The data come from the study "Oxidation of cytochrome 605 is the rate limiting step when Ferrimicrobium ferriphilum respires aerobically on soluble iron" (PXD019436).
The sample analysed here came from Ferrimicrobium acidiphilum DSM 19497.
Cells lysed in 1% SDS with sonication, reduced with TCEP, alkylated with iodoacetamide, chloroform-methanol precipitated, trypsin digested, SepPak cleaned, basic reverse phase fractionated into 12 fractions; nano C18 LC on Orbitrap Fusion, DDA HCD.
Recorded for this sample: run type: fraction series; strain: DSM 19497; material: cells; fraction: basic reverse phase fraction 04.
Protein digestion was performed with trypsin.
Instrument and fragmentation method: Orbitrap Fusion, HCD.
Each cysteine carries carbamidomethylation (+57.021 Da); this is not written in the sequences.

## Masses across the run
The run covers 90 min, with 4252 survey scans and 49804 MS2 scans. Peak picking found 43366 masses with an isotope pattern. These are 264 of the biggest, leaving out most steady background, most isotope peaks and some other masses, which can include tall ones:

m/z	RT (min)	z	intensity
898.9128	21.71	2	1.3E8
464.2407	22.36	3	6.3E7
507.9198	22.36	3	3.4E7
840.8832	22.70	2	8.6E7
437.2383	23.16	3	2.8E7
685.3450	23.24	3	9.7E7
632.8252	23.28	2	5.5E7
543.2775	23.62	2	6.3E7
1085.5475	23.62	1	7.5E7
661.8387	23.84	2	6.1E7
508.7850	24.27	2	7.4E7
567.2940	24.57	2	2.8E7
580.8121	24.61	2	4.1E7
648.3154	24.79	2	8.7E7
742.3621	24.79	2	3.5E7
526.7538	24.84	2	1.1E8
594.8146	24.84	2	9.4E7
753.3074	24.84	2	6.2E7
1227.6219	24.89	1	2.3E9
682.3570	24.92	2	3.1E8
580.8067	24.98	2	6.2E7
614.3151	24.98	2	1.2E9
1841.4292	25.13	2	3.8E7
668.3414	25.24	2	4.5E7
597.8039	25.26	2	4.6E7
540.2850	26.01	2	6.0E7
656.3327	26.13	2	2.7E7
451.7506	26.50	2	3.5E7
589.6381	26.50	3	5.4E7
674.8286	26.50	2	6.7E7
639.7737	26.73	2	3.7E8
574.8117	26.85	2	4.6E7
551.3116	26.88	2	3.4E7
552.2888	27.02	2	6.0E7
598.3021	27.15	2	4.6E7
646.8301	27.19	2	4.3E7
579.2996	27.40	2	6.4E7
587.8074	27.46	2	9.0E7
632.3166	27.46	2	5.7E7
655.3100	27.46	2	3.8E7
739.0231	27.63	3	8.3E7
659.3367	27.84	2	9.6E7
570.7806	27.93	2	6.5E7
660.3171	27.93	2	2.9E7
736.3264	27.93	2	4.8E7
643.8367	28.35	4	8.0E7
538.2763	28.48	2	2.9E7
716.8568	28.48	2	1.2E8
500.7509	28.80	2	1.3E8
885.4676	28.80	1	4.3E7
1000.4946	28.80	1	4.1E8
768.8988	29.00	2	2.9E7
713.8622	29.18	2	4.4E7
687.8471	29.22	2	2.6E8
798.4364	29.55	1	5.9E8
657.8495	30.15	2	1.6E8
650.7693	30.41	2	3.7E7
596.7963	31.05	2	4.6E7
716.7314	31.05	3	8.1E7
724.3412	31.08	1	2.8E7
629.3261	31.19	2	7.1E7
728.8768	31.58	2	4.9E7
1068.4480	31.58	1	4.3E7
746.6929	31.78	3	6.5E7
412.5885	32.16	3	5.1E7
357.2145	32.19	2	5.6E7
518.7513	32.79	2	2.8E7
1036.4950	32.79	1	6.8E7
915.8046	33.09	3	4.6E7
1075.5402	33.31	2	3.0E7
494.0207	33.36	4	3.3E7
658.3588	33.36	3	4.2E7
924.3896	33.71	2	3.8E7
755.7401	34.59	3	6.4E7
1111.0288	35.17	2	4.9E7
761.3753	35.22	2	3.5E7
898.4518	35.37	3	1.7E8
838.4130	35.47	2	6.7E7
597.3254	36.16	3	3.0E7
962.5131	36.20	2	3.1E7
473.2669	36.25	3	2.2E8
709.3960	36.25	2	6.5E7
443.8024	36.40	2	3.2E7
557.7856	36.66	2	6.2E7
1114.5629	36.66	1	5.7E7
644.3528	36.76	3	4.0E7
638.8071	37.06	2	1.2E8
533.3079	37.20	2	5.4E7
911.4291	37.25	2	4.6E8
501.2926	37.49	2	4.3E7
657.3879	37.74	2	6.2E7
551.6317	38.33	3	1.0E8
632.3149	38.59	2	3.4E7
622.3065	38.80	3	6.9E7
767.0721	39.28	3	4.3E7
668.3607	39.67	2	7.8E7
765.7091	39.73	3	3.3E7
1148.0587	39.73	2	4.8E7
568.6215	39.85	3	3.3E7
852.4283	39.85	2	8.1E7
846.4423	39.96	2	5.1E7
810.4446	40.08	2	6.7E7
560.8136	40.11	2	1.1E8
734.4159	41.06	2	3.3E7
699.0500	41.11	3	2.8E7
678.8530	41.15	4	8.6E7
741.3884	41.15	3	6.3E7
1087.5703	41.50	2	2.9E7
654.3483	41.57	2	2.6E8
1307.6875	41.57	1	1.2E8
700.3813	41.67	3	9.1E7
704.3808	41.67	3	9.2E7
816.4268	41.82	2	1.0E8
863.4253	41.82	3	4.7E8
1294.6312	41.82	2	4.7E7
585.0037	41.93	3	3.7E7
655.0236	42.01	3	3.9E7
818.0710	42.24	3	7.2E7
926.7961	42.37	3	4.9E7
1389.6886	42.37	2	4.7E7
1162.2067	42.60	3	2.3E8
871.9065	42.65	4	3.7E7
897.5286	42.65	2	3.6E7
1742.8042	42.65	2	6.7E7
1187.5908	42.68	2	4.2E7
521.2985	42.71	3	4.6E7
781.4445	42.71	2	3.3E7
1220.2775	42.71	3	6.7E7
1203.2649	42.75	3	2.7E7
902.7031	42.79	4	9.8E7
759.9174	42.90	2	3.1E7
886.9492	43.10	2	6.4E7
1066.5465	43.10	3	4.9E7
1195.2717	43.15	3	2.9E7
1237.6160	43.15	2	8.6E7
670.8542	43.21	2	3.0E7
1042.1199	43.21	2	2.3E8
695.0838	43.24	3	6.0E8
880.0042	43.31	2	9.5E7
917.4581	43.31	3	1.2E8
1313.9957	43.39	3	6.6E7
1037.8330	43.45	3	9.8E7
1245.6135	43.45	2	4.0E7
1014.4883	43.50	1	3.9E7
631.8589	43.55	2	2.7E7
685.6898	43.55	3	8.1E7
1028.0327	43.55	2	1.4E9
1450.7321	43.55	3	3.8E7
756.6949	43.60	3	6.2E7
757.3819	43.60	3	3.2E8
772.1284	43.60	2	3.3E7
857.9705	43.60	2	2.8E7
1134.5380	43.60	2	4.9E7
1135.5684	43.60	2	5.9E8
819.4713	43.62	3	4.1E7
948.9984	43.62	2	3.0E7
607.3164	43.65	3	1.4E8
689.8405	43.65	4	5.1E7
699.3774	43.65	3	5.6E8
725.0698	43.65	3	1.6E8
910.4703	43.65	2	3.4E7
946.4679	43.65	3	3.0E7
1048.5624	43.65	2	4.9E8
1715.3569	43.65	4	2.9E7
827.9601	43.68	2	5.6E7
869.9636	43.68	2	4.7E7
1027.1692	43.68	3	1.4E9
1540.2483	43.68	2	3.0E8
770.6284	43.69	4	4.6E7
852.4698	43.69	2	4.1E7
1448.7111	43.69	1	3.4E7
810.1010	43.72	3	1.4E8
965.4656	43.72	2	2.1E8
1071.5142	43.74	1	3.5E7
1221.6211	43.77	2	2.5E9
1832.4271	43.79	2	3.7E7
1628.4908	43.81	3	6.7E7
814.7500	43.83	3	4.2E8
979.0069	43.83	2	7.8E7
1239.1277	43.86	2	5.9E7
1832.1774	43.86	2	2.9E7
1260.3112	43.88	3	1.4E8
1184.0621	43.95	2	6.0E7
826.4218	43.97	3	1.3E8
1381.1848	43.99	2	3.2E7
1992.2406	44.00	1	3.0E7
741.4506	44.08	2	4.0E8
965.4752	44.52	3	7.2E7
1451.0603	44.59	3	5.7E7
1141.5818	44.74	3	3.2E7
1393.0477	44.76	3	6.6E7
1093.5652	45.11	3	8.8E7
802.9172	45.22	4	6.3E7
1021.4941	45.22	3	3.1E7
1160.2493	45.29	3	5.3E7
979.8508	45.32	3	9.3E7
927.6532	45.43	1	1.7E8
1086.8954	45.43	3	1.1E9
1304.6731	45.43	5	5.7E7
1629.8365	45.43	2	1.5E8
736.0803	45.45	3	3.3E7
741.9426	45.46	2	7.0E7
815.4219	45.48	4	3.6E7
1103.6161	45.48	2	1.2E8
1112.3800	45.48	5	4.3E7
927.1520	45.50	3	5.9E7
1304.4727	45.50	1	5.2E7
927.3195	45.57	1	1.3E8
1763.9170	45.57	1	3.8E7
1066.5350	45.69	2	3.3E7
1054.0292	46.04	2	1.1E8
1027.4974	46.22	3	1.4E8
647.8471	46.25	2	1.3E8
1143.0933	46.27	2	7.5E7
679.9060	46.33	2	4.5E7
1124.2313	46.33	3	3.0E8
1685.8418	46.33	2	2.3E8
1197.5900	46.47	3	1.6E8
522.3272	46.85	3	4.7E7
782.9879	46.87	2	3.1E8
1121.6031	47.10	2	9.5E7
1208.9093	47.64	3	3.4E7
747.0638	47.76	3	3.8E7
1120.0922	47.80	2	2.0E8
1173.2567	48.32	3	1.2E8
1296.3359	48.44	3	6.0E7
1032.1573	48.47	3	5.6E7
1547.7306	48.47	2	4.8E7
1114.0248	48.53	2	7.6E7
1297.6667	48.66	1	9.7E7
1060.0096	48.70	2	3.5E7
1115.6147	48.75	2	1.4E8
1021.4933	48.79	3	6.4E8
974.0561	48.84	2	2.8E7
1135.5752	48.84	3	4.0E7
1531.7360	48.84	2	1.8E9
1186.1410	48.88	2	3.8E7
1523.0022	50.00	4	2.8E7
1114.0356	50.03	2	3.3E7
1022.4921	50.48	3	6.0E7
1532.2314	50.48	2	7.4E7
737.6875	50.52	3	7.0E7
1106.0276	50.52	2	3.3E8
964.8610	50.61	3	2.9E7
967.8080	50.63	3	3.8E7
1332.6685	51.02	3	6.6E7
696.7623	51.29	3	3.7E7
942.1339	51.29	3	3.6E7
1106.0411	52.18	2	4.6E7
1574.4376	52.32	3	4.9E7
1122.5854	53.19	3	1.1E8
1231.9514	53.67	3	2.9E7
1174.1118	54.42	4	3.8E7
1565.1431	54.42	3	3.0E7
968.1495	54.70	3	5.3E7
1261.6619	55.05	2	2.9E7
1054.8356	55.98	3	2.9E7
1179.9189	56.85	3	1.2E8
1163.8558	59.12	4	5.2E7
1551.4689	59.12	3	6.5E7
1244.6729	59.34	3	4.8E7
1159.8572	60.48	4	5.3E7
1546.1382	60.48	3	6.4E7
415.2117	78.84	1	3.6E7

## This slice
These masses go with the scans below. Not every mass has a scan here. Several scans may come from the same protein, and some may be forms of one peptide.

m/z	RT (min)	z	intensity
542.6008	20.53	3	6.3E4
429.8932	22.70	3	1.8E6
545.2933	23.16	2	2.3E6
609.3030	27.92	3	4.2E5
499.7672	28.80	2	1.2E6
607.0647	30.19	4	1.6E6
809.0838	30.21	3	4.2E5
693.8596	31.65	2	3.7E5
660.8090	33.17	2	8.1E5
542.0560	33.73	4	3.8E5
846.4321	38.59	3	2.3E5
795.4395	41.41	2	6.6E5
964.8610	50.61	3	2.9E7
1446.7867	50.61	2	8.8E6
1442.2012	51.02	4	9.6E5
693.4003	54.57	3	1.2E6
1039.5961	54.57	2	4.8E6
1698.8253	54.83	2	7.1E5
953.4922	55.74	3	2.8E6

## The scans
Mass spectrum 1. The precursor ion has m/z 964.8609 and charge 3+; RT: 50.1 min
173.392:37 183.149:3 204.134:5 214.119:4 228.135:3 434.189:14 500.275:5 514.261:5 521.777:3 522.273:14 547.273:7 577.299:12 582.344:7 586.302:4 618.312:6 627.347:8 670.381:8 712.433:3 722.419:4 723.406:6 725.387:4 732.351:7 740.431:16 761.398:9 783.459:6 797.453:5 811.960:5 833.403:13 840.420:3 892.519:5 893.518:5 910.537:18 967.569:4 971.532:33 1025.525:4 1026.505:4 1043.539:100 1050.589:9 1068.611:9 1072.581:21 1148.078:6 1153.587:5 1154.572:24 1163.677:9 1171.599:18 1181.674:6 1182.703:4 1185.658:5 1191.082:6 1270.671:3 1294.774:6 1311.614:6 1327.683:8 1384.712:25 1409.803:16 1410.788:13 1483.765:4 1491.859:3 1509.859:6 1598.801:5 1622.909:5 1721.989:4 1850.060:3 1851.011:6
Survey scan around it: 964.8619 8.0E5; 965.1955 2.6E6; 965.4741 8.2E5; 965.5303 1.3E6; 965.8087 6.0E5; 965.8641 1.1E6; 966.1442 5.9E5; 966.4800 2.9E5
Possible sequences:
1) LGQSQLLGLGTILDVGGVQPLTNALN[Deamidated]DGK	95%
Peak assignments:
- 204.134: y2
- 214.119: internal VGG
- 228.135: internal VQ
- 434.189: y4
- 514.261: b5
- 522.273: y10²⁺
- 547.273: y5
- 577.299: y11-H2O²⁺
- 586.302: y11²⁺
- 618.312: y6
- 627.347: b6
- 712.433: a7
- 722.419: b7-H2O
- 723.406: b7-NH3
- 732.351: y7
- 740.431: b7
- 797.453: b8
- 833.403: y8
- 892.519: b9-H2O
- 893.518: b9-NH3
- 910.537: b9
- 967.569: b10
- 1025.525: y10-H2O
- 1026.505: y10-NH3
- 1043.539: y10
- 1050.589: b11-H2O
- 1068.611: b11
- 1153.587: y11-H2O
- 1154.572: y11-NH3
- 1163.677: b12-H2O
- 1171.599: y11
- 1270.671: y12
- 1294.774: b13
- 1327.683: y13
- 1384.712: y14
- 1409.803: b14
- 1483.765: y15
- 1491.859: b15-NH3
- 1598.801: y16
- 1622.909: b17
- 1721.989: b18
- 1850.060: b19

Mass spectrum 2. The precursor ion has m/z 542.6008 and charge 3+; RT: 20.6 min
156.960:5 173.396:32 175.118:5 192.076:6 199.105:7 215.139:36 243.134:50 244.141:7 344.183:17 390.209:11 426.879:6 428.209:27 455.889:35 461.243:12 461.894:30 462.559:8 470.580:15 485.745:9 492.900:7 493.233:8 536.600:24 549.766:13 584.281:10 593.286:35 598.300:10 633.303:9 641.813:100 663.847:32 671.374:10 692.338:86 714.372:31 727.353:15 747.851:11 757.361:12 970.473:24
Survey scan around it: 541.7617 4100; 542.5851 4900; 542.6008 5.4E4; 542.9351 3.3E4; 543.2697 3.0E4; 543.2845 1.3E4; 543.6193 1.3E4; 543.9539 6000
Possible sequences:
1) IETPSQGSVEHAGSAR	99%
Peak assignments:
- 175.118: y1
- 215.139: a2
- 243.134: b2
- 344.183: b3
- 390.209: y4
- 428.209: y13³⁺
- 461.243: y5
- 461.894: y14³⁺
- 485.745: y10²⁺
- 536.600: p-H2O³⁺
- 549.766: y11²⁺
- 584.281: y12-H2O²⁺
- 593.286: y12²⁺
- 598.300: y6
- 633.303: y13-NH3²⁺
- 641.813: y13²⁺
- 692.338: y14²⁺
- 727.353: y7
- 747.851: y15-H2O²⁺
- 970.473: y10

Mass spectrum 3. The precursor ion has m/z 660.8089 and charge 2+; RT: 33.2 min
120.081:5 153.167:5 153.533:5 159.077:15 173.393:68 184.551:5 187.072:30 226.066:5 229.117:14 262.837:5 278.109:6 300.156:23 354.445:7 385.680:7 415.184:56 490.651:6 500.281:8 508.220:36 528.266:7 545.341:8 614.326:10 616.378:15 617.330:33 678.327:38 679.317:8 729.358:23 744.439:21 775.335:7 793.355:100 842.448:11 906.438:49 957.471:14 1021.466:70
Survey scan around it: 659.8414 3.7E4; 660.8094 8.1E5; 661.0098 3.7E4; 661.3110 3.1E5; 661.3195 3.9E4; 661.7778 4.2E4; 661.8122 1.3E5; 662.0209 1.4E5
Possible sequences:
1) DALDIDGLGEM[Oxidation]R	99%
Peak assignments:
- 159.077: a2
- 187.072: b2
- 229.117: internal LD
- 300.156: b3
- 415.184: b4
- 508.220: y4
- 528.266: b5
- 614.326: y6-CH4SO
- 678.327: y6
- 729.358: y7-CH4SO
- 793.355: y7
- 906.438: y8
- 957.471: y9-CH4SO
- 1021.466: y9

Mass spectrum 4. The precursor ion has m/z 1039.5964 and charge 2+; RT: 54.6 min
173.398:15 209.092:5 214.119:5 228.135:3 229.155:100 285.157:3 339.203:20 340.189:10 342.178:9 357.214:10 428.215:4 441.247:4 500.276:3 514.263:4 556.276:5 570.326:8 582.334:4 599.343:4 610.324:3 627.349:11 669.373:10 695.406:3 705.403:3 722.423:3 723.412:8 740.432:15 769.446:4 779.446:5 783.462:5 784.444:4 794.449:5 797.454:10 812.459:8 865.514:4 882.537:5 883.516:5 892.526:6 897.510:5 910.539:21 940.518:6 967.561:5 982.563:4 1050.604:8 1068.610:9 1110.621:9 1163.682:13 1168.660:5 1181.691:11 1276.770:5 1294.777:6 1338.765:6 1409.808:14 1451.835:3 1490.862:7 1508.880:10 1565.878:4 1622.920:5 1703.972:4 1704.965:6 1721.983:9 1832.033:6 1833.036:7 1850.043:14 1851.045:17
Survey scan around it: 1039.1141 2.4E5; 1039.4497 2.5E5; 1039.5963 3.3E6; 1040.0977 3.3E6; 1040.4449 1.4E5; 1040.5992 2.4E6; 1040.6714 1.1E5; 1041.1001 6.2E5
Relative to scan 1, the neutral mass is about 814.38 Da lighter. Shared peaks include scan 1's b9, b10, b11, b13, b14, b17, b18 and b19. Shifted by that mass: that scan's y10 to 229.155 (y2 here), y11 to 357.214 (y3 here), y14 to 570.326 (y6 here).
Possible sequences:
1) LGQSQLLGLGTILDVGGVQPL	99%
Peak assignments:
- 214.119: internal VGG
- 228.135: internal VQ
- 229.155: y2
- 285.157: internal GVQ
- 339.203: y3-H2O
- 340.189: y3-NH3
- 342.178: internal GGVQ
- 357.214: y3
- 514.263: b5
- 570.326: y6
- 610.324: b6-NH3
- 627.349: b6
- 722.423: b7-H2O
- 723.412: b7-NH3
- 740.432: b7
- 779.446: b8-H2O
- 797.454: b8
- 892.526: b9-H2O
- 897.510: y9
- 910.539: b9
- 967.561: b10
- 1050.604: b11-H2O
- 1068.610: b11
- 1163.682: b12-H2O
- 1168.660: y12
- 1181.691: b12
- 1276.770: b13-H2O
- 1294.777: b13
- 1338.765: y14
- 1409.808: b14
- 1490.862: b15-H2O
- 1508.880: b15
- 1622.920: b17
- 1703.972: b18-H2O
- 1704.965: b18-NH3
- 1721.983: b18
- 1832.033: b19-H2O
- 1833.036: b19-H2O iso1
- 1850.043: b19
- 1851.045: b19 iso1

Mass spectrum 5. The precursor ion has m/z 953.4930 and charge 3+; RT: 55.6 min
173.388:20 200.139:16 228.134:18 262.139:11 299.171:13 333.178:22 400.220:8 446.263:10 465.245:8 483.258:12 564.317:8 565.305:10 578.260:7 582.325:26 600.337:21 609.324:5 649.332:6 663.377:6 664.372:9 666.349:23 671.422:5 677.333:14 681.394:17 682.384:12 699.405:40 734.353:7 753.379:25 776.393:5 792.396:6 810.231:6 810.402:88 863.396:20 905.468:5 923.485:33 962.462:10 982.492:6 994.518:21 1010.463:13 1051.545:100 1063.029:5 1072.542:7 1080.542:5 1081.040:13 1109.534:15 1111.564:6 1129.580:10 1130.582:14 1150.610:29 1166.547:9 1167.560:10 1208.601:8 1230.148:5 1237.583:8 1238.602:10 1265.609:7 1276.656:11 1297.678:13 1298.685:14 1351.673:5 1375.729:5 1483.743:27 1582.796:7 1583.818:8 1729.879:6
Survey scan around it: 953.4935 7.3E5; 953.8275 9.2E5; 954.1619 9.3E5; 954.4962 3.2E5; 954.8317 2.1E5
Possible sequences:
1) NIATTVVPDAFFVGEFVGAIGSGYIADK	99%
Peak assignments:
- 200.139: a2
- 228.134: b2
- 262.139: y2
- 299.171: b3
- 333.178: y3
- 400.220: b4
- 446.263: y4
- 483.258: b5-H2O
- 578.260: internal PDAFF
- 582.325: b6-H2O
- 600.337: b6
- 609.324: y5
- 666.349: y6
- 677.333: internal PDAFFV
- 681.394: b7-H2O
- 682.384: b7-NH3
- 699.405: b7
- 753.379: y7
- 792.396: y8-H2O
- 810.402: y8
- 905.468: y9-H2O
- 923.485: y9
- 994.518: y10
- 1051.545: y11
- 1080.542: y21²⁺
- 1129.580: b11
- 1130.582: b11 iso1
- 1150.610: y12
- 1276.656: b12
- 1297.678: y13
- 1298.685: y13 iso1
- 1375.729: b13
- 1483.743: y15
- 1582.796: y16
- 1729.879: y17

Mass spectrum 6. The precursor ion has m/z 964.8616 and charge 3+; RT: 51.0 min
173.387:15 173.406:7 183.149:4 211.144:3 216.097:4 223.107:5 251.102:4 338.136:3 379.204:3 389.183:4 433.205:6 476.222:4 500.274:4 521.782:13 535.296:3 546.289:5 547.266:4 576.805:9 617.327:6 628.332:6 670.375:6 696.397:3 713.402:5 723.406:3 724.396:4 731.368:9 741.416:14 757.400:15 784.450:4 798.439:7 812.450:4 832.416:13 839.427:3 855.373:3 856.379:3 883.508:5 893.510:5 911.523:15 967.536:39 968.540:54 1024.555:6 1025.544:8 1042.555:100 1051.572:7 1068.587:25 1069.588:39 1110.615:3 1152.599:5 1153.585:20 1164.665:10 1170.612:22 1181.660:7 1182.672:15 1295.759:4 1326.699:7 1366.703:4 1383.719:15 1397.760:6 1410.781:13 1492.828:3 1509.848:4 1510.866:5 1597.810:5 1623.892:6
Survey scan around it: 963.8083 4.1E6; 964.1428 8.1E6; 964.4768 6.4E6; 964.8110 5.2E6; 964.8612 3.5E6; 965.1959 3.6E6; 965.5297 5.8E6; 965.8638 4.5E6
Possible sequences:
1) LGQ[Deamidated]SQLLGLGTILDVGGVQPLTNALNDGK	50%
2) LGQSQ[Deamidated]LLGLGTILDVGGVQPLTNALNDGK	45%
The site of the modification is ambiguous.
Peak assignments under the best match:
- 183.149: internal PL-CO
- 211.144: internal PL
- 216.097: internal SQ
- 433.205: y4
- 521.782: y10²⁺
- 546.289: y5
- 576.805: y11-H2O²⁺
- 617.327: y6
- 628.332: b6
- 723.406: b7-H2O
- 724.396: b7-NH3
- 731.368: y7
- 741.416: b7
- 798.439: b8
- 832.416: y8
- 893.510: b9-H2O
- 911.523: b9
- 968.540: b10
- 1024.555: y10-H2O
- 1042.555: y10
- 1051.572: b11-H2O
- 1069.588: b11
- 1152.599: y11-H2O
- 1153.585: y11-NH3
- 1164.665: b12-H2O
- 1170.612: y11
- 1182.672: b12
- 1295.759: b13
- 1326.699: y13
- 1366.703: y14-NH3
- 1383.719: y14
- 1410.781: b14
- 1492.828: b15-NH3
- 1509.848: b15
- 1597.810: y16
- 1623.892: b17

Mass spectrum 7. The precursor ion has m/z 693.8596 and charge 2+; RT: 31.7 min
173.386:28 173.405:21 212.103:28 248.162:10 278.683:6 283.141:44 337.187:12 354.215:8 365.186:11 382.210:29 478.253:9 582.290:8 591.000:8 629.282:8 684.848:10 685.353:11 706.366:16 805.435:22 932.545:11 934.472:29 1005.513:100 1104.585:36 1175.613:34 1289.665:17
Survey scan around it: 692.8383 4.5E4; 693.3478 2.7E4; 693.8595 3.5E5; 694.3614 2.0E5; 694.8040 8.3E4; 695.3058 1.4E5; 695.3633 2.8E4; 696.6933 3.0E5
Possible sequences:
1) PGVQSVDVDLETK	45%
2) PGQVSVDVDLETK	15%
The order of two neighbouring residues is in doubt.
Peak assignments under the best match:
- 248.162: y2
- 354.215: a4
- 365.186: b4-NH3
- 382.210: b4
- 684.848: p-H2O²⁺
- 685.353: p-NH3²⁺
- 1005.513: y9
- 1289.665: y12

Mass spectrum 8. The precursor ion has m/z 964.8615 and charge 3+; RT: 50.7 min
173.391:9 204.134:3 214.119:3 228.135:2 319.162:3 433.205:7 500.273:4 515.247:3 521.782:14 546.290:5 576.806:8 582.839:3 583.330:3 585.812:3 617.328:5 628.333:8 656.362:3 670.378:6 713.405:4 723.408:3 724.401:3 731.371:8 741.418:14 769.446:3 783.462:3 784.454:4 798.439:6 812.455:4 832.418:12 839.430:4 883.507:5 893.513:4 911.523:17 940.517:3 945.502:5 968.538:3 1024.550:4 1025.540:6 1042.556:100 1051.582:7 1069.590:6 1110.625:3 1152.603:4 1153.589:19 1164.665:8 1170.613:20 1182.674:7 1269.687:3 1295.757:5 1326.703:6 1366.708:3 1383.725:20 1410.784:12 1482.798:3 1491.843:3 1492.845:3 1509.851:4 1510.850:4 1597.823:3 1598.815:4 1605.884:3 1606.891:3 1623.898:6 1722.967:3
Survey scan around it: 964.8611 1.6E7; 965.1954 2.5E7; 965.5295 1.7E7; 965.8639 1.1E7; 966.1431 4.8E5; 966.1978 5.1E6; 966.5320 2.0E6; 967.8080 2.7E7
Possible sequences:
1) LGQSQ[Deamidated]LLGLGTILDVGGVQPLTNALNDGK	50%
2) LGQ[Deamidated]SQLLGLGTILDVGGVQPLTNALNDGK	45%
The site of the modification is ambiguous.
Peak assignments under the best match:
- 204.134: y2
- 214.119: internal VGG
- 228.135: internal VQ
- 319.162: y3
- 433.205: y4
- 515.247: b5
- 521.782: y10²⁺
- 546.290: y5
- 576.806: y11-H2O²⁺
- 585.812: y11²⁺
- 617.328: y6
- 628.333: b6
- 723.408: b7-H2O
- 731.371: y7
- 741.418: b7
- 798.439: b8
- 832.418: y8
- 893.513: b9-H2O
- 911.523: b9
- 945.502: y9
- 968.538: b10
- 1024.550: y10-H2O
- 1042.556: y10
- 1051.582: b11-H2O
- 1069.590: b11
- 1152.603: y11-H2O
- 1153.589: y11-NH3
- 1164.665: b12-H2O
- 1170.613: y11
- 1182.674: b12
- 1269.687: y12
- 1295.757: b13
- 1326.703: y13
- 1366.708: y14-NH3
- 1383.725: y14
- 1410.784: b14
- 1482.798: y15
- 1491.843: b15-H2O
- 1492.845: b15-H2O iso1
- 1509.851: b15
- 1510.850: b15 iso1
- 1597.823: y16
- 1598.815: y16 iso1
- 1605.884: b17-H2O
- 1606.891: b17-H2O iso1
- 1623.898: b17
- 1722.967: b18

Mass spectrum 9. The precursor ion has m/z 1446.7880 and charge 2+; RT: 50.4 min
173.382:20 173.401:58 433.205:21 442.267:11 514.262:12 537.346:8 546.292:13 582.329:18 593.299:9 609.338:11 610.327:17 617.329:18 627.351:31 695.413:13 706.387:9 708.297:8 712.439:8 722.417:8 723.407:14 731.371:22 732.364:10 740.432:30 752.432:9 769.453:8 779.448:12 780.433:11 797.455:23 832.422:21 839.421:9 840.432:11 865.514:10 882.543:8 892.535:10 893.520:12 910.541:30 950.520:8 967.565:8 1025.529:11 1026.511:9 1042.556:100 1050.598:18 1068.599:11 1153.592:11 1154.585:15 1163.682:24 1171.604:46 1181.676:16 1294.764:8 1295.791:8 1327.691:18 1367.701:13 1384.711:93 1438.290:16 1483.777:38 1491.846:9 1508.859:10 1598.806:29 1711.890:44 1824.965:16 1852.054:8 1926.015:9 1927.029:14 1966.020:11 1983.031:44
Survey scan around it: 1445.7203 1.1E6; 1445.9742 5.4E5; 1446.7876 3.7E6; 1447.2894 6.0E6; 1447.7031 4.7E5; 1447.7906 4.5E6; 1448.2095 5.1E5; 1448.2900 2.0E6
The same neutral mass as scan 1, in a different charge state and at about the same time. A modification may sit on another residue here, which would move the fragments between the two sites. Shared peaks include that scan's b10, b11, b13, y11, y13, y14, y15 and y16.
Possible sequences:
1) LGQSQLLGLGTILDVGGVQ[Deamidated]PLTNALNDGK	98%
Peak assignments:
- 433.205: y4
- 442.267: internal SQLL
- 514.262: b5
- 546.292: y5
- 609.338: b6-H2O
- 610.327: b6-NH3
- 617.329: y6
- 627.351: b6
- 712.439: a7
- 722.417: b7-H2O
- 723.407: b7-NH3
- 731.371: y7
- 740.432: b7
- 779.448: b8-H2O
- 780.433: b8-NH3
- 797.455: b8
- 832.422: y8
- 882.543: a9
- 892.535: b9-H2O
- 893.520: b9-NH3
- 910.541: b9
- 950.520: b10-NH3
- 967.565: b10
- 1025.529: y10-NH3
- 1042.556: y10
- 1050.598: b11-H2O
- 1068.599: b11
- 1153.592: y11-H2O
- 1154.585: y11-NH3
- 1163.682: b12-H2O
- 1171.604: y11
- 1181.676: b12
- 1294.764: b13
- 1327.691: y13
- 1367.701: y14-NH3
- 1384.711: y14
- 1438.290: p-NH3²⁺
- 1483.777: y15
- 1491.846: b15-NH3
- 1508.859: b15
- 1598.806: y16
- 1711.890: y17
- 1824.965: y18
- 1926.015: y19
- 1927.029: y19 iso1
- 1966.020: y20-NH3
- 1983.031: y20

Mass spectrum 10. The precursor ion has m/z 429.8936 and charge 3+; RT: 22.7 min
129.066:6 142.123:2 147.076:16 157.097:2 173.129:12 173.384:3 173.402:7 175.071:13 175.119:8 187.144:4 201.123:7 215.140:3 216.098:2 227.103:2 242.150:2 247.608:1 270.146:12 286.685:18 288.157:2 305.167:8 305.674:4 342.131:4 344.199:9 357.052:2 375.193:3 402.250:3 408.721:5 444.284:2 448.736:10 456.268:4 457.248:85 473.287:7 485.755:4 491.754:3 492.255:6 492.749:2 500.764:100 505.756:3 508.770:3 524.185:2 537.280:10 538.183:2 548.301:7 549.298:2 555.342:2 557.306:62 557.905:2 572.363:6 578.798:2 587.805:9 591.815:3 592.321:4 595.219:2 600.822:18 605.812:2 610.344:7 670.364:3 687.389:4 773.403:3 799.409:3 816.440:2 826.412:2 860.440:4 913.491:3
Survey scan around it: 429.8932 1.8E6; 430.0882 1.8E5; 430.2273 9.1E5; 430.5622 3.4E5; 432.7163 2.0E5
Possible sequences:
1) SSLSPEDVAARR	99%
Peak assignments:
- 147.076: a2
- 173.129: internal SL-CO
- 175.071: b2
- 175.119: y1
- 201.123: internal SL
- 227.103: internal PE
- 242.150: internal VAA
- 270.146: b3-H2O
- 286.685: y5²⁺
- 288.157: b3
- 342.131: internal PED
- 344.199: y6²⁺
- 375.193: b4
- 408.721: y7²⁺
- 448.736: y8-NH3²⁺
- 456.268: y4-NH3
- 457.248: y8²⁺
- 473.287: y4
- 491.754: y9-H2O²⁺
- 492.255: y9-NH3²⁺
- 500.764: y9²⁺
- 548.301: y10-H2O²⁺
- 555.342: y5-NH3
- 557.306: y10²⁺
- 572.363: y5
- 591.815: y11-H2O²⁺
- 592.321: y11-H2O²⁺ iso1
- 600.822: y11²⁺
- 670.364: y6-NH3
- 687.389: y6
- 799.409: y7-NH3
- 816.440: y7
- 913.491: y8
Probably mixed in: ITGGVSYHAVAGR (3+, m/z 429.90): b2 215.140, y4 402.250, y6 610.344, y7 773.403, y8 860.440

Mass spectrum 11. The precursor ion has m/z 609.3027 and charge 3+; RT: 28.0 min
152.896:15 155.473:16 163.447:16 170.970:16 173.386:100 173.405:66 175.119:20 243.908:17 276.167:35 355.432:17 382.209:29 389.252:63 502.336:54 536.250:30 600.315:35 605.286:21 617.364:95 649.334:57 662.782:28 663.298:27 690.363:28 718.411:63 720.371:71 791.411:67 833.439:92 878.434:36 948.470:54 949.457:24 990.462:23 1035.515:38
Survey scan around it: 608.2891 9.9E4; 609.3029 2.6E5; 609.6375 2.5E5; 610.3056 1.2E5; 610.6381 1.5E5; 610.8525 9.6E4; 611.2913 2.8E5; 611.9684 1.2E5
Possible sequences:
1) TPEHAIAASDDTDILTR	99%
Peak assignments:
- 175.119: y1
- 276.167: y2
- 389.252: y3
- 502.336: y4
- 536.250: b5
- 617.364: y5
- 649.334: b6
- 662.782: b13²⁺
- 718.411: y6
- 720.371: b7
- 791.411: b8
- 833.439: y7
- 878.434: b9
- 948.470: y8
- 1035.515: y9

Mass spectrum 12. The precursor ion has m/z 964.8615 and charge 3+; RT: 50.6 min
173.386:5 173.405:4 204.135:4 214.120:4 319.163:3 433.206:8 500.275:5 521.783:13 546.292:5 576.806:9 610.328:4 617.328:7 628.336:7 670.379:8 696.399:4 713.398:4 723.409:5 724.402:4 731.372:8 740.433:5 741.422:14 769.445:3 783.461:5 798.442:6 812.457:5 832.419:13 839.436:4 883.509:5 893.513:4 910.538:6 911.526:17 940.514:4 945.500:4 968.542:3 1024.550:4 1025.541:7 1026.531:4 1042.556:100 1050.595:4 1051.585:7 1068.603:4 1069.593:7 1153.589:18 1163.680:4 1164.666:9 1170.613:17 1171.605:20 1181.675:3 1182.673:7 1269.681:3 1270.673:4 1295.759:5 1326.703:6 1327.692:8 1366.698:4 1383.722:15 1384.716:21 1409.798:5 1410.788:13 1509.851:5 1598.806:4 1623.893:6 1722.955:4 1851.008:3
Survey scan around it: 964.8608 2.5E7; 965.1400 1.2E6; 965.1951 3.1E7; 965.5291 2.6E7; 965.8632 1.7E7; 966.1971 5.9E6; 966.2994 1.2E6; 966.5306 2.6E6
Same neutral mass as scan 9, in a different charge state and at about the same time. A modification may sit on another residue here, which would move the fragments between the two sites. The peaks in common include scan 9's y4, y5, y6, y7, y8 and y10.
Possible sequences:
1) LGQSQ[Deamidated]LLGLGTILDVGGVQPLTNALNDGK	50%
2) LGQ[Deamidated]SQLLGLGTILDVGGVQPLTNALNDGK	45%
The site of the modification is ambiguous.
Peak assignments under the best match:
- 204.135: y2
- 214.120: internal VGG
- 319.163: y3
- 433.206: y4
- 521.783: y10²⁺
- 546.292: y5
- 576.806: y11-H2O²⁺
- 610.328: b6-H2O
- 617.328: y6
- 628.336: b6
- 723.409: b7-H2O
- 724.402: b7-NH3
- 731.372: y7
- 741.422: b7
- 798.442: b8
- 832.419: y8
- 893.513: b9-H2O
- 911.526: b9
- 945.500: y9
- 968.542: b10
- 1024.550: y10-H2O
- 1025.541: y10-NH3
- 1042.556: y10
- 1051.585: b11-H2O
- 1069.593: b11
- 1153.589: y11-NH3
- 1164.666: b12-H2O
- 1170.613: y11
- 1182.673: b12
- 1269.681: y12
- 1295.759: b13
- 1326.703: y13
- 1366.698: y14-NH3
- 1383.722: y14
- 1384.716: y14 iso1
- 1410.788: b14
- 1509.851: b15
- 1623.893: b17
- 1722.955: b18
- 1851.008: b19

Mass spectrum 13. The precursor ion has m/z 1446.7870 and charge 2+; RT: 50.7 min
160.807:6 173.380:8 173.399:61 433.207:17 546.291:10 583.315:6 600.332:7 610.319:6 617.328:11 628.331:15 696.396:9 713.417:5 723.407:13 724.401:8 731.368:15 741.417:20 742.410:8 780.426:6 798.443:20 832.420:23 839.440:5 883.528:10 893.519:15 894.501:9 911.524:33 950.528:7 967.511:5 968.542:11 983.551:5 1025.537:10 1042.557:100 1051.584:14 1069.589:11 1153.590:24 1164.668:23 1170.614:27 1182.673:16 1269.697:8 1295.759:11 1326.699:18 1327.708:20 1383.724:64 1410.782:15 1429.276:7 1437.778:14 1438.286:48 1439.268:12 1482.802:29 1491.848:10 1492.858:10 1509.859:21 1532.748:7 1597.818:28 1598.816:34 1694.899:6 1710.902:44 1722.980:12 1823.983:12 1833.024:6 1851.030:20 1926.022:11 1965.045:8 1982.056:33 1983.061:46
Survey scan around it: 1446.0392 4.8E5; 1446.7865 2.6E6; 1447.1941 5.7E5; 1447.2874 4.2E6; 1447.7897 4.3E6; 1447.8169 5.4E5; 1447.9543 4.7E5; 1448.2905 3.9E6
Possible sequences:
1) LGQ[Deamidated]SQLLGLGTILDVGGVQPLTNALNDGK	50%
2) LGQSQ[Deamidated]LLGLGTILDVGGVQPLTNALNDGK	45%
The site of the modification is ambiguous.
Peak assignments under the best match:
- 433.207: y4
- 546.291: y5
- 600.332: a6
- 610.319: b6-H2O
- 617.328: y6
- 628.331: b6
- 713.417: a7
- 723.407: b7-H2O
- 724.401: b7-NH3
- 731.368: y7
- 741.417: b7
- 780.426: b8-H2O
- 798.443: b8
- 832.420: y8
- 883.528: a9
- 893.519: b9-H2O
- 894.501: b9-NH3
- 911.524: b9
- 950.528: b10-H2O
- 968.542: b10
- 1025.537: y10-NH3
- 1042.557: y10
- 1051.584: b11-H2O
- 1069.589: b11
- 1153.590: y11-NH3
- 1164.668: b12-H2O
- 1170.614: y11
- 1182.673: b12
- 1269.697: y12
- 1295.759: b13
- 1326.699: y13
- 1327.708: y13 iso1
- 1383.724: y14
- 1410.782: b14
- 1437.778: p-H2O²⁺
- 1438.286: p-NH3²⁺
- 1482.802: y15
- 1491.848: b15-H2O
- 1492.858: b15-H2O iso1
- 1509.859: b15
- 1597.818: y16
- 1598.816: y16 iso1
- 1710.902: y17
- 1722.980: b18
- 1823.983: y18
- 1833.024: b19-H2O
- 1851.030: b19
- 1965.045: y20-NH3
- 1982.056: y20
- 1983.061: y20 iso1

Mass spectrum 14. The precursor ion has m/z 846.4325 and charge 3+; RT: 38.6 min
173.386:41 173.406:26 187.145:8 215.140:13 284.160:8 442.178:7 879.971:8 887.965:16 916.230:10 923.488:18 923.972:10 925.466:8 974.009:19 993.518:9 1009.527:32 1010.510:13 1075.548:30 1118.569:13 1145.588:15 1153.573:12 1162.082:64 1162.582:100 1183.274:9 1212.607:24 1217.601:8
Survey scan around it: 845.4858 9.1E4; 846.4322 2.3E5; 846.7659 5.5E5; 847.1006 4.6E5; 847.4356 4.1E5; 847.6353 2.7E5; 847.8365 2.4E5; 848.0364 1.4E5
Possible sequences:
1) LTSSMATSLTGLKSDTFTAYLNSK	90%
Peak assignments:
- 187.145: a2
- 215.140: b2
- 284.160: b3-H2O
- 879.971: y16²⁺
- 923.488: y17²⁺
- 974.009: y18²⁺
- 1009.527: y19²⁺
- 1118.569: y21²⁺
- 1145.588: b12-H2O
- 1153.573: y22-NH3²⁺
- 1162.082: y22²⁺
- 1162.582: y22²⁺ iso1
- 1212.607: y23²⁺

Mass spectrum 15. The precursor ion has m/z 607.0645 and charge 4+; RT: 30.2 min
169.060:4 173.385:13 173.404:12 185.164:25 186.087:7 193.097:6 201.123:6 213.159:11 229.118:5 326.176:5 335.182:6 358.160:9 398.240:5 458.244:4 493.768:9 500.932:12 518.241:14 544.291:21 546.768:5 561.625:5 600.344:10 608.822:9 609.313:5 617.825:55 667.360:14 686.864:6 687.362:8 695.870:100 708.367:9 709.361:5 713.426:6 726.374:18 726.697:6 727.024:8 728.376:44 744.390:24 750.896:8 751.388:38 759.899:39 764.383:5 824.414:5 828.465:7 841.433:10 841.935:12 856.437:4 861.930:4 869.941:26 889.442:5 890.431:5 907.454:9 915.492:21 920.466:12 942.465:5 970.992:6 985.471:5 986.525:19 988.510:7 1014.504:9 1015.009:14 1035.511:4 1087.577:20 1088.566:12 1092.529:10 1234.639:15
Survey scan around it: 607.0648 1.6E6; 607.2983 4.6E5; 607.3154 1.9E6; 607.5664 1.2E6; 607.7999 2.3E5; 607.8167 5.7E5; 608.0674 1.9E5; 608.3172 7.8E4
Possible sequences:
1) VLGQSTTGYQGVFTASDLSTHKK	99%
Peak assignments:
- 185.164: a2
- 186.087: internal GQ
- 201.123: internal LS
- 213.159: b2
- 398.240: b4
- 458.244: y8²⁺
- 493.768: y9²⁺
- 544.291: y10²⁺
- 600.344: y5
- 608.822: y11-H2O²⁺
- 609.313: y11-NH3²⁺
- 617.825: y11²⁺
- 667.360: y12²⁺
- 686.864: y13-H2O²⁺
- 687.362: b7
- 695.870: y13²⁺
- 713.426: y6
- 726.374: b8-H2O
- 744.390: b8
- 750.896: y14-H2O²⁺
- 751.388: y14-NH3²⁺
- 759.899: y14²⁺
- 828.465: y7
- 841.433: y15²⁺
- 841.935: y15²⁺ iso1
- 869.941: y16²⁺
- 889.442: b9-H2O
- 890.431: b9-NH3
- 907.454: b9
- 915.492: y8
- 920.466: y17²⁺
- 970.992: y18²⁺
- 986.525: y9
- 1014.504: y19²⁺
- 1015.009: y19²⁺ iso1
- 1035.511: b10
- 1087.577: y10
- 1092.529: b11
- 1234.639: y11
Probably mixed in: DLEQPIPMDR (2+, m/z 607.30): b2 229.118, b3 358.160, y4 518.241, y6 728.376, y7 856.437, y8 985.471

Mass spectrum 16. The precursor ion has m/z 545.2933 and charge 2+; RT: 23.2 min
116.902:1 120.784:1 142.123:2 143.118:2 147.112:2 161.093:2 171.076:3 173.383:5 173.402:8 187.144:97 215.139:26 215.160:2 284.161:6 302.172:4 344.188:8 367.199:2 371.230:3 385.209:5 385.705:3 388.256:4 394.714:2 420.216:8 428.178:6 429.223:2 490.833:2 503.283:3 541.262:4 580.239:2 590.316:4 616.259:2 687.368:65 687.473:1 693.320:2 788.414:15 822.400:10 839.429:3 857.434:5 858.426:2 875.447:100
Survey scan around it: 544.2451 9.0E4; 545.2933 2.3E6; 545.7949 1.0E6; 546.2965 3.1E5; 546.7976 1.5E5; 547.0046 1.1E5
Possible sequences:
1) TLSTPSDQLK	99%
Peak assignments:
- 147.112: y1
- 187.144: a2
- 215.139: b2
- 284.161: b3-H2O
- 302.172: b3
- 344.188: y6²⁺
- 371.230: y3-NH3
- 385.209: b4-H2O
- 385.705: y7-H2O²⁺
- 388.256: y3
- 394.714: y7²⁺
- 428.178: internal PSDQ
- 429.223: y8-H2O²⁺
- 503.283: y4
- 541.262: internal PSDQL
- 590.316: y5
- 687.368: y6
- 788.414: y7
- 857.434: y8-H2O
- 858.426: y8-NH3
- 875.447: y8

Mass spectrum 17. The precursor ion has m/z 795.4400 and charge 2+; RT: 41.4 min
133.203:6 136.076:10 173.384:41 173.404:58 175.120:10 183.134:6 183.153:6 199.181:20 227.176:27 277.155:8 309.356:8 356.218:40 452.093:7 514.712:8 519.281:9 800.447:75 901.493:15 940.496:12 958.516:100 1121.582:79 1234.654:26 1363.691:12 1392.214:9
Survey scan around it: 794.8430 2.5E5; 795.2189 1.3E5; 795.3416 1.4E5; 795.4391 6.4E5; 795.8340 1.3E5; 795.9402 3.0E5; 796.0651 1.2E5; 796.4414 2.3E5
Possible sequences:
1) LLELYGTPMANIVR	99%
Peak assignments:
- 136.076: imm(Y)
- 175.120: y1
- 199.181: a2
- 227.176: b2
- 277.155: internal LY
- 356.218: b3
- 519.281: internal LELY
- 800.447: y7
- 901.493: y8
- 940.496: y9-H2O
- 958.516: y9
- 1121.582: y10
- 1234.654: y11
- 1363.691: y12

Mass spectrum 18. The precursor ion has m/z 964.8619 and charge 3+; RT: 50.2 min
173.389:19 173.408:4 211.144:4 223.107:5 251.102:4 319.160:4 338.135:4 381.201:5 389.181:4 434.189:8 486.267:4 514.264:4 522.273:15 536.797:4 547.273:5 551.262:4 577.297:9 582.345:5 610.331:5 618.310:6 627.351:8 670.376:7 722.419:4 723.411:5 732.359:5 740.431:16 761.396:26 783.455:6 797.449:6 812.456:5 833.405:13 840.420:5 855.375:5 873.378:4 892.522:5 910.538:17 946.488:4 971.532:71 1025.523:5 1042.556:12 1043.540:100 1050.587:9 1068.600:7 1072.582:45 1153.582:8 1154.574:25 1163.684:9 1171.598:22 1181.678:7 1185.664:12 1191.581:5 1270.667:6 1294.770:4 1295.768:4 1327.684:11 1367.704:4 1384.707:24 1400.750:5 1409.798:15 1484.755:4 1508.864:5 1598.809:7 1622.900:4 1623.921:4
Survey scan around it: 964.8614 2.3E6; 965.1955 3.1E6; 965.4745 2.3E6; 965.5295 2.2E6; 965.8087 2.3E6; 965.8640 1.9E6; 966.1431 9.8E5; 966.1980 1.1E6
Same neutral mass as scan 9, at another charge and at about the same time. A modification may sit on another residue here, which would move the fragments between the two sites. The peaks in common include that scan's b11, b12, b13, b15, y11, y13, y14 and y16.
Possible sequences:
1) LGQSQLLGLGTILDVGGVQPLTNALN[Deamidated]DGK	98%
Peak assignments:
- 211.144: internal PL
- 319.160: y3
- 434.189: y4
- 486.267: a5
- 514.264: b5
- 522.273: y10²⁺
- 547.273: y5
- 577.297: y11-H2O²⁺
- 610.331: b6-NH3
- 618.310: y6
- 627.351: b6
- 722.419: b7-H2O
- 723.411: b7-NH3
- 732.359: y7
- 740.431: b7
- 797.449: b8
- 833.405: y8
- 892.522: b9-H2O
- 910.538: b9
- 946.488: y9
- 1025.523: y10-H2O
- 1043.540: y10
- 1050.587: b11-H2O
- 1068.600: b11
- 1153.582: y11-H2O
- 1154.574: y11-NH3
- 1163.684: b12-H2O
- 1171.598: y11
- 1181.678: b12
- 1270.667: y12
- 1294.770: b13
- 1295.768: b13 iso1
- 1327.684: y13
- 1367.704: y14-NH3
- 1384.707: y14
- 1409.798: b14
- 1508.864: b15
- 1598.809: y16
- 1622.900: b17

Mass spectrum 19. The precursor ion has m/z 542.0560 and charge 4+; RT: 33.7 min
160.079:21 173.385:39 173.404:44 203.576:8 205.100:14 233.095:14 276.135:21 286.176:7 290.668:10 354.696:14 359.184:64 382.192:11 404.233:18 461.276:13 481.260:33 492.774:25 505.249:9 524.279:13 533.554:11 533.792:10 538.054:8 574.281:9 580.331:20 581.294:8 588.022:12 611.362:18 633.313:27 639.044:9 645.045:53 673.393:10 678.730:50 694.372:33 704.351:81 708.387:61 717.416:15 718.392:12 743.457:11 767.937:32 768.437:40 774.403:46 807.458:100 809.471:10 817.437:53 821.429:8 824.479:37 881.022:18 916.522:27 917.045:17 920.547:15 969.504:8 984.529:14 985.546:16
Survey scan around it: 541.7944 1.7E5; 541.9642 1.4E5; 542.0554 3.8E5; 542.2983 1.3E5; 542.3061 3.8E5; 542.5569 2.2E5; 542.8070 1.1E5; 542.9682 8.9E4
Possible sequences:
1) MTTALLTLKAHPISLGESGPK	99%
Peak assignments:
- 205.100: a2
- 233.095: b2
- 286.176: internal TAL
- 492.774: y10²⁺
- 574.281: y6
- 611.362: y18³⁺
- 645.045: y19³⁺
- 678.730: y20³⁺
- 717.416: y14²⁺
- 767.937: y15²⁺
- 768.437: y15²⁺ iso1
- 774.403: y8
- 824.479: y16²⁺
- 881.022: y17²⁺
- 984.529: y10

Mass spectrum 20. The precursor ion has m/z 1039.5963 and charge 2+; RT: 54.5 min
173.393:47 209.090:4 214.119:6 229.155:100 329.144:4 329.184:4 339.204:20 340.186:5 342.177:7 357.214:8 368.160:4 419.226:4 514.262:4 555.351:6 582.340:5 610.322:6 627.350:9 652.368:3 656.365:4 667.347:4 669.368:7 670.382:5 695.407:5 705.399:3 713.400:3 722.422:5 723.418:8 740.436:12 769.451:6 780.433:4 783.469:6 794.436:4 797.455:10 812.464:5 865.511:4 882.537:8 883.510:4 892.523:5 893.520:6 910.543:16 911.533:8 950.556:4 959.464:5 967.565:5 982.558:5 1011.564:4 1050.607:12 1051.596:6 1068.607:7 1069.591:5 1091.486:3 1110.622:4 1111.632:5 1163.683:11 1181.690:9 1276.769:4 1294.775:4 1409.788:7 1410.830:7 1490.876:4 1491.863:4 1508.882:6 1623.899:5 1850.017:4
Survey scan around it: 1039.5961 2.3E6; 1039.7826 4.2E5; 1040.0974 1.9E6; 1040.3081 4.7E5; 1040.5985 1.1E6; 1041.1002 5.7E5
Same precursor as scan 4 and at about the same time. The peaks in common include that scan's b11, b12, b13, b14, b15, b19, y2 and y3.
Possible sequences:
1) LGQSQLLGLGTILDVGGVQPL	99%
Peak assignments:
- 214.119: internal VGG
- 229.155: y2
- 329.144: internal DVGG
- 329.184: internal SQL
- 339.204: y3-H2O
- 340.186: y3-NH3
- 342.177: internal GGVQ
- 357.214: y3
- 514.262: b5
- 610.322: b6-NH3
- 627.350: b6
- 652.368: y7-NH3
- 722.422: b7-H2O
- 723.418: b7-NH3
- 740.436: b7
- 780.433: b8-NH3
- 797.455: b8
- 882.537: a9
- 892.523: b9-H2O
- 893.520: b9-NH3
- 910.543: b9
- 967.565: b10
- 1050.607: b11-H2O
- 1051.596: b11-NH3
- 1068.607: b11
- 1111.632: y11
- 1163.683: b12-H2O
- 1181.690: b12
- 1276.769: b13-H2O
- 1294.775: b13
- 1409.788: b14
- 1490.876: b15-H2O
- 1491.863: b15-NH3
- 1508.882: b15
- 1850.017: b19

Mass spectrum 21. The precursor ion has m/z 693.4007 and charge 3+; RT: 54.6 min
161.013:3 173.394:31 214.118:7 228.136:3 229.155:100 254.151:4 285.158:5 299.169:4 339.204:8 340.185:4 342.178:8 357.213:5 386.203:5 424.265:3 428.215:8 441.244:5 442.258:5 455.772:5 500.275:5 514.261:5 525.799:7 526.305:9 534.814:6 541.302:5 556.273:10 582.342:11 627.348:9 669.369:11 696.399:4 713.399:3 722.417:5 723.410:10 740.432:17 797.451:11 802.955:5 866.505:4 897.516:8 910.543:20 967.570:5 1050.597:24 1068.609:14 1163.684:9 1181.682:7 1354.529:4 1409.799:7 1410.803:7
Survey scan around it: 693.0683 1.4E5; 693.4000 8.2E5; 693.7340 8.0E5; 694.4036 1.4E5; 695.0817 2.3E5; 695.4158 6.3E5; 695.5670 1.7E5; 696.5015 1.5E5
Same neutral mass as scan 4, in a different charge state and at about the same time. The peaks in common include scan 4's b9, b10, b11, b12, b14, y2, y3 and y9.
Possible sequences:
1) LGQSQLLGLGTILDVGGVQPL	99%
Peak assignments:
- 214.118: internal VGG
- 228.136: internal VQ
- 229.155: y2
- 285.158: internal GVQ
- 299.169: b3
- 339.204: y3-H2O
- 340.185: y3-NH3
- 342.178: internal GGVQ
- 357.213: y3
- 386.203: b4
- 514.261: b5
- 627.348: b6
- 722.417: b7-H2O
- 723.410: b7-NH3
- 740.432: b7
- 797.451: b8
- 897.516: y9
- 910.543: b9
- 967.570: b10
- 1050.597: b11-H2O
- 1068.609: b11
- 1163.684: b12-H2O
- 1181.682: b12
- 1409.799: b14
- 1410.803: b14 iso1

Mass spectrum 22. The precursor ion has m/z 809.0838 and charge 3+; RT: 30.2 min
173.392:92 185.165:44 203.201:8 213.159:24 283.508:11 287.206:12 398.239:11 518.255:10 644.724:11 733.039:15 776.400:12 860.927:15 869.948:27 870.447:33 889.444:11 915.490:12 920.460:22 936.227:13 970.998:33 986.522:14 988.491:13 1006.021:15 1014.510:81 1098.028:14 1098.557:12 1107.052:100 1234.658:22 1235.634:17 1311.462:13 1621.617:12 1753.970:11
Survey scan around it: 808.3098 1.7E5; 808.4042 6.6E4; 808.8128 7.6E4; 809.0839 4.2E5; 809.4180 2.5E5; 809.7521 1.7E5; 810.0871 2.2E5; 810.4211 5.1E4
Same neutral mass as scan 15, at another charge and at about the same time. Shared peaks include that scan's b4, y8, y9, y11, y16²⁺, y17²⁺, y18²⁺ and y19²⁺.
Possible sequences:
1) VLGQSTTGYQGVFTASDLSTHKK	90%
Peak assignments:
- 185.165: a2
- 213.159: b2
- 398.239: b4
- 860.927: y16-H2O²⁺
- 869.948: y16²⁺
- 870.447: y16²⁺ iso1
- 889.444: b9-H2O
- 915.490: y8
- 920.460: y17²⁺
- 970.998: y18²⁺
- 986.522: y9
- 1014.510: y19²⁺
- 1098.028: y21-H2O²⁺
- 1107.052: y21²⁺
- 1234.658: y11

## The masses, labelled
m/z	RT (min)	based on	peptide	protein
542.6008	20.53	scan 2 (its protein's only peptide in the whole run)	IETPSQGSVEHAGSAR	ssuB (rests on one peptide)
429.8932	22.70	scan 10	SSLSPEDVAARR	dapD
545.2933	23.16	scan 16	TLSTPSDQLK	D-alanyl-D-alanine carboxypeptidase (A0A0D8FWD0)
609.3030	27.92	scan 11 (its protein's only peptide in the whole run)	TPEHAIAASDDTDILTR	rhlE (rests on one peptide)
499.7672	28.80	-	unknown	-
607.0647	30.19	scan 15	VLGQSTTGYQGVFTASDLSTHKK	Lipoprotein (A0A0D8FV87)
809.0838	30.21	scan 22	VLGQSTTGYQGVFTASDLSTHKK	Lipoprotein (A0A0D8FV87)
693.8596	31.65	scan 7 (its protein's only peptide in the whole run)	PGVQSVDVDLETK (only a guess)	copZ, if the peptide is right (rests on one peptide)
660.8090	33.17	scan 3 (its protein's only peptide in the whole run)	DALDIDGLGEM[Oxidation]R	ligA (rests on one peptide)
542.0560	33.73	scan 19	MTTALLTLKAHPISLGESGPK	D-alanyl-D-alanine carboxypeptidase (A0A0D8FWD0)
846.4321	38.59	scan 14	LTSSMATSLTGLKSDTFTAYLNSK	Lipoprotein (A0A0D8FV87)
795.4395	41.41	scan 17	LLELYGTPMANIVR	argD
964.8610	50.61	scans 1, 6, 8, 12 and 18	LGQSQLLGLGTILDVGGVQPLTNALN[Deamidated]DGK	D-alanyl-D-alanine carboxypeptidase (A0A0D8FWD0)
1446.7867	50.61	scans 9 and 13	LGQSQLLGLGTILDVGGVQ[Deamidated]PLTNALNDGK	D-alanyl-D-alanine carboxypeptidase (A0A0D8FWD0)
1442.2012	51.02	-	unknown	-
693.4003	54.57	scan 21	LGQSQLLGLGTILDVGGVQPL	D-alanyl-D-alanine carboxypeptidase (A0A0D8FWD0)
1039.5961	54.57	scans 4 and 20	LGQSQLLGLGTILDVGGVQPL	D-alanyl-D-alanine carboxypeptidase (A0A0D8FWD0)
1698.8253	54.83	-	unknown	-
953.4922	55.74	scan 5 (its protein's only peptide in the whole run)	NIATTVVPDAFFVGEFVGAIGSGYIADK	ydjE (rests on one peptide)

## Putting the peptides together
- Scans 1, 4, 6, 8, 9, 12, 13, 16, 18, 19, 20 and 21: 4 peptides of D-alanyl-D-alanine carboxypeptidase (FEAC_08450, A0A0D8FWD0). These scans cover residues 109-129, 219-228 and 289-317 of its 421 residues.
- Scans 14, 15 and 22: 2 peptides of Lipoprotein (FEAC_11280, A0A0D8FV87). These scans cover residues 139-161 and 163-186 of its 236 residues.